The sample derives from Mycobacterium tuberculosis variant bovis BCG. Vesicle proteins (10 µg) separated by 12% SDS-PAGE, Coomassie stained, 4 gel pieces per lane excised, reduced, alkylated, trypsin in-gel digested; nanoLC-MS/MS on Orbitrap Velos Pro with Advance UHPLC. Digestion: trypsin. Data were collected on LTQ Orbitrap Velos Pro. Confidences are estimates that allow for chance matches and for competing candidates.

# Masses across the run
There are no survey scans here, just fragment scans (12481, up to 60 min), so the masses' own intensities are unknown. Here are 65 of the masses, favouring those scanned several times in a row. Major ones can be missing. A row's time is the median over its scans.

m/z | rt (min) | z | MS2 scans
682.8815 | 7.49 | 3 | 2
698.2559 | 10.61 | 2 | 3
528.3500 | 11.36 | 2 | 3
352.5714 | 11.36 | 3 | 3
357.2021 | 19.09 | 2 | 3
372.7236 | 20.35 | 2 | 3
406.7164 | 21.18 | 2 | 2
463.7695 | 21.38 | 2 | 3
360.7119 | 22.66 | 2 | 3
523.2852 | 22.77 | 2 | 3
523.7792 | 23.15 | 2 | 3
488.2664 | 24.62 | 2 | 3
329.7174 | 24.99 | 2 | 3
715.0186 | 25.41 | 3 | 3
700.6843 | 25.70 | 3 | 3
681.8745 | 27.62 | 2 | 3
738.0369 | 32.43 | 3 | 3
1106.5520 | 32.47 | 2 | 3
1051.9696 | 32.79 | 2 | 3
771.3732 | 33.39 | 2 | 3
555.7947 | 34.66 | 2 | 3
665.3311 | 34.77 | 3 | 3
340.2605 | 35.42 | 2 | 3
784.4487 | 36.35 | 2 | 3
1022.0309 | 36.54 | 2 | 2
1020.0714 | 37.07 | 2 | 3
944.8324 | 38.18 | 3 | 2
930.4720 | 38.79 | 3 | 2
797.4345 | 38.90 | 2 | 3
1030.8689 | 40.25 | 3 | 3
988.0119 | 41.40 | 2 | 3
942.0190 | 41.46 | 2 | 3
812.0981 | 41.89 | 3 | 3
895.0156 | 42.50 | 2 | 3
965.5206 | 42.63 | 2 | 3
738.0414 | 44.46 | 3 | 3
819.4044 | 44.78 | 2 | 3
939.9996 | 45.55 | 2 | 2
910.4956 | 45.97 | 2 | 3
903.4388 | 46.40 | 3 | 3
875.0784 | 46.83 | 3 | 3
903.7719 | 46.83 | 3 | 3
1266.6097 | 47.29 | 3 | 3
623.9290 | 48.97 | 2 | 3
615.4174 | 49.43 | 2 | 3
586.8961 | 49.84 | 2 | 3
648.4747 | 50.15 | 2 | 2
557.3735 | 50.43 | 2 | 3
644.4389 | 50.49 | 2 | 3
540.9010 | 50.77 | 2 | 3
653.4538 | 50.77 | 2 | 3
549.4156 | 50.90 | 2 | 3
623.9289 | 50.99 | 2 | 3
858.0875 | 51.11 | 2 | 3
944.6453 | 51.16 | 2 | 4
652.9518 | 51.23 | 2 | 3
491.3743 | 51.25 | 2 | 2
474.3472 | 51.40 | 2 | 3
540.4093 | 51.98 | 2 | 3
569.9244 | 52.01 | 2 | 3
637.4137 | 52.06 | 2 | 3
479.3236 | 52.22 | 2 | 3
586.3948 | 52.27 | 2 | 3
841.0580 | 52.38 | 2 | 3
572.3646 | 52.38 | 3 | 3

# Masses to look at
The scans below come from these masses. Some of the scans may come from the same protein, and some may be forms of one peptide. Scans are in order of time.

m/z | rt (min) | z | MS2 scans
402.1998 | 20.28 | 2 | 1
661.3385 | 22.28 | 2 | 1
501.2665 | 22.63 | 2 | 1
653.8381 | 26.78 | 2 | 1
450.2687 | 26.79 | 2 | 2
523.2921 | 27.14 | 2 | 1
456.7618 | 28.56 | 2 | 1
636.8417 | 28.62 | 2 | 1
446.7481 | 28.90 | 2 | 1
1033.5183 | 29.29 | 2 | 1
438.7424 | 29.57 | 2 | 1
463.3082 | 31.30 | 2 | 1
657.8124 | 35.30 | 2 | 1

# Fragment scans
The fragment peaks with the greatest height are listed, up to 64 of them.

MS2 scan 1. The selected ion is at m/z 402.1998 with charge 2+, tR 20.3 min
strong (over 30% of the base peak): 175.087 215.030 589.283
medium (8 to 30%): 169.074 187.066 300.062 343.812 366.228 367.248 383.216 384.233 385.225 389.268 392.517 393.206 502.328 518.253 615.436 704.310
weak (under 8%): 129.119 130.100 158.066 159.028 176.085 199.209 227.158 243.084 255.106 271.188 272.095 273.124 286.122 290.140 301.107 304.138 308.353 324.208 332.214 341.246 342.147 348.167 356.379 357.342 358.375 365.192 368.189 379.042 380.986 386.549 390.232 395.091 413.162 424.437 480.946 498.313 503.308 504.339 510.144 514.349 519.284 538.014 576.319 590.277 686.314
Fragment matches:
| m/z | ion |
|---|---|
| 290.140 | y2 |
| 518.253 | y4 |
| 589.283 | y5 |
| 704.310 | y6 |
| 273.124 | y2-NH3 |
| 385.225 | y3-H2O |
| 686.314 | y6-H2O |
| 393.206 | parent-H2O++ |
| 590.277 | y5 M+1 |
Proposed peptide: VDADLDR
Estimated probability: 98%
From: UPF0603 protein Rv2345 (Rv2345, P9WFJ5)

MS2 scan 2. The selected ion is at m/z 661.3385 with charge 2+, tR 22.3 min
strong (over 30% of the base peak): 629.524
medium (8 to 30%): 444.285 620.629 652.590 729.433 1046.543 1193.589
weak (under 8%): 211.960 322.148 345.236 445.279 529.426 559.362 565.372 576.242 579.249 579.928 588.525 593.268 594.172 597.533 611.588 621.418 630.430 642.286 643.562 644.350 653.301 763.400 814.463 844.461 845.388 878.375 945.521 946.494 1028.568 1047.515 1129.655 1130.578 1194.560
Fragment matches:
| m/z | ion |
|---|---|
| 345.236 | y3 |
| 444.285 | y4 |
| 729.433 | y7 |
| 844.461 | y8 |
| 945.521 | y9 |
| 1046.543 | y10 |
| 1193.589 | y11 |
| 593.268 | b5 |
| 763.400 | b7 |
| 878.375 | b8 |
| 1028.568 | y10-H2O |
| 576.242 | b5-NH3 |
| 1130.578 | b11-NH3 |
Proposed peptide: KM[+15.9949]TTDAVDVVAR
Estimated probability: 90%
From: Possible protease IV SppA (Endopeptidase IV) (Signal peptide peptidase) (sppA, P95072)

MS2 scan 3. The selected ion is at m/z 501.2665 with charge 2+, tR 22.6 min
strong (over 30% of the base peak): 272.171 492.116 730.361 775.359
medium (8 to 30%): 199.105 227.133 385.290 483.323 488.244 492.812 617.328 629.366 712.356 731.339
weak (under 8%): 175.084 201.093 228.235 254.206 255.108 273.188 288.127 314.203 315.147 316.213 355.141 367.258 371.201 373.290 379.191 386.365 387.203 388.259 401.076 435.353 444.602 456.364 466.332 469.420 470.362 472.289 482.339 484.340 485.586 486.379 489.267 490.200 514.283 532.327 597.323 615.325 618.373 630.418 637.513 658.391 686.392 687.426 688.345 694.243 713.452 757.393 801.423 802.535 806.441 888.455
Fragment matches:
| m/z | ion |
|---|---|
| 272.171 | y2 |
| 387.203 | y3 |
| 488.244 | y4 |
| 688.345 | y6 |
| 775.359 | y7 |
| 888.455 | y8 |
| 314.203 | b3 |
| 514.283 | b5 |
| 615.325 | b6 |
| 730.361 | b7 |
| 379.191 | y7-H2O++ |
| 597.323 | b6-H2O |
| 712.356 | b7-H2O |
Proposed peptide: LLSAETDPR
Estimated probability: 99%
From: Putative integral membrane alanine and valine and leucine rich protein (ERS007703_02163, A0A0U0RH68)

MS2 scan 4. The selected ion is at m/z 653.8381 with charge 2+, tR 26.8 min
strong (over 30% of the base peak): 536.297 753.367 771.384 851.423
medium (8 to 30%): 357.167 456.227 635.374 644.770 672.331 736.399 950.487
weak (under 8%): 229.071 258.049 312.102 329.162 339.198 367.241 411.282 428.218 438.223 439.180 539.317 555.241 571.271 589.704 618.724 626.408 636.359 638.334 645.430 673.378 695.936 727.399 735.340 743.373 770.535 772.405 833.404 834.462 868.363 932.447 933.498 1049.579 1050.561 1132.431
Fragment matches:
| m/z | ion |
|---|---|
| 536.297 | y4 |
| 635.374 | y5 |
| 736.399 | y6 |
| 851.423 | y7 |
| 950.487 | y8 |
| 1049.579 | y9 |
| 357.167 | b4 |
| 456.227 | b5 |
| 571.271 | b6 |
| 672.331 | b7 |
| 771.384 | b8 |
| 833.404 | y7-H2O |
| 932.447 | y8-H2O |
| 933.498 | y8-NH3 |
| 438.223 | b5-H2O |
| 753.367 | b8-H2O |
Proposed peptide: GAEVVDTVPTYR
Estimated probability: 99%
From: Amino acid deaminase/aldolase (DSJ38_18105, A0ABD7H4Z4)

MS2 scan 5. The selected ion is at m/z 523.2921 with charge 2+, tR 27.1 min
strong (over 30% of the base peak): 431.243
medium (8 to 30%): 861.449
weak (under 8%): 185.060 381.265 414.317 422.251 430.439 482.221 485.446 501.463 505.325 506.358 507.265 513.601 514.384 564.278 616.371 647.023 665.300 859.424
Fragment matches:
| m/z | ion |
|---|---|
| 507.265 | y4 |
| 564.278 | y5 |
| 861.449 | y8 |
| 431.243 | y8++ |
Proposed peptide: ALPVTGGQFR
Estimated probability: 90%
From: Probable monoacyl phosphatidylinositol tetramannoside-binding protein LpqW (lpqW, P9WGU7)

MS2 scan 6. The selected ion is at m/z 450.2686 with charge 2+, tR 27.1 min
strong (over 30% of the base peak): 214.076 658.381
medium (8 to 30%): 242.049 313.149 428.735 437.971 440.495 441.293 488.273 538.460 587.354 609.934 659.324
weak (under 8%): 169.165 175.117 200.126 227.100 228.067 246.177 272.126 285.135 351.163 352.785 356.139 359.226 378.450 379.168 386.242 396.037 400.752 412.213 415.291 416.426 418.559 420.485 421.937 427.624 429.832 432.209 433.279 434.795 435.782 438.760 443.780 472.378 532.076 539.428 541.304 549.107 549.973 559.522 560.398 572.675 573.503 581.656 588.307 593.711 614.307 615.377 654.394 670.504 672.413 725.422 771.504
Fragment matches:
| m/z | ion |
|---|---|
| 175.117 | y1 |
| 488.273 | y4 |
| 587.354 | y5 |
| 658.381 | y6 |
| 386.242 | y7++ |
| 541.304 | b5 |
| 654.394 | b6 |
| 725.422 | b7 |
Proposed peptide: [+57.0215]-ALAVEIAR
Estimated probability: 85%
Close rivals: another sequence or form [15%]
From: Amino acid deaminase/aldolase (DSJ38_18105, A0ABD7H4Z4)

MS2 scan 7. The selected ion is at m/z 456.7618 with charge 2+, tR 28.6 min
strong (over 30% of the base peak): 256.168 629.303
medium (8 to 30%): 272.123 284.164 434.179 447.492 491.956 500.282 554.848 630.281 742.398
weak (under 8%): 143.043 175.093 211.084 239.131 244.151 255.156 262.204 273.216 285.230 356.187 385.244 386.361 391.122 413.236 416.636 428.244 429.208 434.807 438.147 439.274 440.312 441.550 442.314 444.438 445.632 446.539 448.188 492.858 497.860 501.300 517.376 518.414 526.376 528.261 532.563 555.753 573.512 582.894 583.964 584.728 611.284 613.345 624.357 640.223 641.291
Fragment matches:
| m/z | ion |
|---|---|
| 385.244 | y3 |
| 500.282 | y4 |
| 629.303 | y5 |
| 742.398 | y6 |
| 413.236 | b3 |
| 528.261 | b4 |
| 611.284 | y5-H2O |
Proposed peptide: [+57.0215]-LLEDLPR
Estimated probability: 90%
From: ESX-3 secretion system protein EccD3 (eccD3, P9WNQ3)

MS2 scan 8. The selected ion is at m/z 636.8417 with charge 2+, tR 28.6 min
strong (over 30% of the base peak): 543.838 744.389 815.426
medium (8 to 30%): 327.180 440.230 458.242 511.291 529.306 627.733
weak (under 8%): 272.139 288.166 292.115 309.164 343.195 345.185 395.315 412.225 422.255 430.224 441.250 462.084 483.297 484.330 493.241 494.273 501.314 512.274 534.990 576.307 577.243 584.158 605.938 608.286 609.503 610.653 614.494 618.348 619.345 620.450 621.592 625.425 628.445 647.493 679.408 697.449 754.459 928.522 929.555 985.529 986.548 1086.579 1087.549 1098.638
Fragment matches:
| m/z | ion |
|---|---|
| 576.307 | y5 |
| 744.389 | y7 |
| 815.426 | y8 |
| 928.522 | y9 |
| 985.529 | y10 |
| 1086.579 | y11 |
| 288.166 | b3 |
| 345.185 | b4 |
| 529.306 | b6 |
| 327.180 | b4-H2O |
| 511.291 | b6-H2O |
| 679.408 | b8-H2O |
| 501.314 | a6 |
| 986.548 | y10 M+1 |
Proposed peptide: SVTGIAPAGGWTR
Estimated probability: 99%
From: Epoxide hydrolase EphH (ephH, O53388)

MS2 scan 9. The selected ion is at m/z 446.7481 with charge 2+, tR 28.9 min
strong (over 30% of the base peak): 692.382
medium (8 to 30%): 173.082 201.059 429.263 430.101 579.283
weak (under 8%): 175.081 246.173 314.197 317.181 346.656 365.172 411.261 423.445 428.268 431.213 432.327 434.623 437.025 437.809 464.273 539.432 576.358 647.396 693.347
Fragment matches:
| m/z | ion |
|---|---|
| 317.181 | y3 |
| 464.273 | y4 |
| 579.283 | y5 |
| 692.382 | y6 |
| 314.197 | b3 |
Proposed peptide: TVIDFAAR
Estimated probability: 99%
From: Putative cytochrome P450 138 (cyp138, P9WPM3)

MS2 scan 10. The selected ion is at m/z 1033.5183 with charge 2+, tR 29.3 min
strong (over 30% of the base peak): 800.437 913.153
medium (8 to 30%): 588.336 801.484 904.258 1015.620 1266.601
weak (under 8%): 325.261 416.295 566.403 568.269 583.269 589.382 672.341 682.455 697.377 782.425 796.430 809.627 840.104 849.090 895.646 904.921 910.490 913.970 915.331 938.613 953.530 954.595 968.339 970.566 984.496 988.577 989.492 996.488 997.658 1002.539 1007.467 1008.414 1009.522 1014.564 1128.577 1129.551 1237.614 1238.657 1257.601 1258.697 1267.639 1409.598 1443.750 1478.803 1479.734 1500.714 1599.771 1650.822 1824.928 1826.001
Fragment matches:
| m/z | ion |
|---|---|
| 416.295 | y3 |
| 588.336 | y5 |
| 800.437 | y7 |
| 1128.577 | y10 |
| 1257.601 | y11 |
| 1500.714 | y13 |
| 1599.771 | y14 |
| 1824.928 | y16 |
| 1266.601 | b11 |
| 782.425 | y7-H2O |
Proposed peptide: LQPQVGWEVNDPDGDLRK
Estimated probability: 90%
From: Catalase-peroxidase (katG, P9WIE5)

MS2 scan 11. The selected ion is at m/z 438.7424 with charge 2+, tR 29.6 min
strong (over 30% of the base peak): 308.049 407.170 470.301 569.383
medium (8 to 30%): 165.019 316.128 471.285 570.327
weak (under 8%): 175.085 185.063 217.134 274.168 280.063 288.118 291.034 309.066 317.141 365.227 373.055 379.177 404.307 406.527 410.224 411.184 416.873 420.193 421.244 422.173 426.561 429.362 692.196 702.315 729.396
Fragment matches:
| m/z | ion |
|---|---|
| 470.301 | y4 |
| 569.383 | y5 |
| 729.396 | y6 |
| 407.170 | b3 |
| 379.177 | a3 |
Proposed peptide: FC[+57.0215]VPVVR
Estimated probability: 95%
From: Chaperone protein DnaK (dnaK_3, A0A0T5Y5C2)

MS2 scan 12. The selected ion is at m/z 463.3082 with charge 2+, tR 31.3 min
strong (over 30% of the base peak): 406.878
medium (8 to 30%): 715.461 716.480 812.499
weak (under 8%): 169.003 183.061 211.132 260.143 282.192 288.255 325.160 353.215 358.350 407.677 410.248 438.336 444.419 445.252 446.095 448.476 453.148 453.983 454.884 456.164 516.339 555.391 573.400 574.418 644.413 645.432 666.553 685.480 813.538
Fragment matches:
| m/z | ion |
|---|---|
| 573.400 | y5 |
| 644.413 | y6 |
| 715.461 | y7 |
| 812.499 | y8 |
| 282.192 | b3 |
| 353.215 | b4 |
| 555.391 | y5-H2O |
Proposed peptide: LPAAITVLK
Estimated probability: 99%
From: Murein polymerase (ponA2, A0A5R1Z6W3)

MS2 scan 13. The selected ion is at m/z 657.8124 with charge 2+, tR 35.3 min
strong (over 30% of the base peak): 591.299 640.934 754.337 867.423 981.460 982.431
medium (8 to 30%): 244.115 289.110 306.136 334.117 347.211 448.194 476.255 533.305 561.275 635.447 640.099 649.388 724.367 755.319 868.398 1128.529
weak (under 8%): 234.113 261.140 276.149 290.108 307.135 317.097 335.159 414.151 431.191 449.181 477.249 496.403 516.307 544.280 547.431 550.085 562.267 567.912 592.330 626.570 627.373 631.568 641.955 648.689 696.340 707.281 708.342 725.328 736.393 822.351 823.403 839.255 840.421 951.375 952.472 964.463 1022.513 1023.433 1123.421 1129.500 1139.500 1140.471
Fragment matches:
| m/z | ion |
|---|---|
| 347.211 | y3 |
| 476.255 | y4 |
| 754.337 | y6 |
| 867.423 | y7 |
| 981.460 | y8 |
| 1128.529 | y9 |
| 448.194 | b3 |
| 561.275 | b4 |
| 724.367 | b5 |
| 1140.471 | b9 |
| 964.463 | y8-NH3 |
| 822.351 | b6-NH3 |
| 951.375 | b7-NH3 |
| 696.340 | a5 |
Proposed peptide: WFNLYDEATR
Estimated probability: 99%
From: Choline-sulfatase (betC, A0A0E7ZCA2)

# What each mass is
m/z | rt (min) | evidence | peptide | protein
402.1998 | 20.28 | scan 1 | VDADLDR | Rv2345
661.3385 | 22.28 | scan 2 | KM[+15.9949]TTDAVDVVAR | sppA
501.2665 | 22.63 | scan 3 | LLSAETDPR | Putative integral membrane alanine and valine and leucine rich protein (A0A0U0RH68)
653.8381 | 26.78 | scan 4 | GAEVVDTVPTYR | Amino acid deaminase/aldolase (A0ABD7H4Z4)
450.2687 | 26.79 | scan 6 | [+57.0215]-ALAVEIAR | Amino acid deaminase/aldolase (A0ABD7H4Z4)
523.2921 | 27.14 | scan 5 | ALPVTGGQFR | lpqW
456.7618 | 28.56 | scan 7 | [+57.0215]-LLEDLPR | eccD3
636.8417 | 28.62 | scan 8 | SVTGIAPAGGWTR | ephH
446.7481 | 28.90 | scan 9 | TVIDFAAR | cyp138
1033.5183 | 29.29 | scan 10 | LQPQVGWEVNDPDGDLRK | katG
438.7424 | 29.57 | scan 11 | FC[+57.0215]VPVVR | Chaperone protein DnaK (A0A0T5Y5C2)
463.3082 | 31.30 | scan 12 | LPAAITVLK | ponA2
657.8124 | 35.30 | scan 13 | WFNLYDEATR | betC

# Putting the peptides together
- Scans 4 and 6: 2 peptides of Amino acid deaminase/aldolase (DSJ38_18105, A0ABD7H4Z4). These scans cover residues 188-195 and 396-407 of its 414 residues.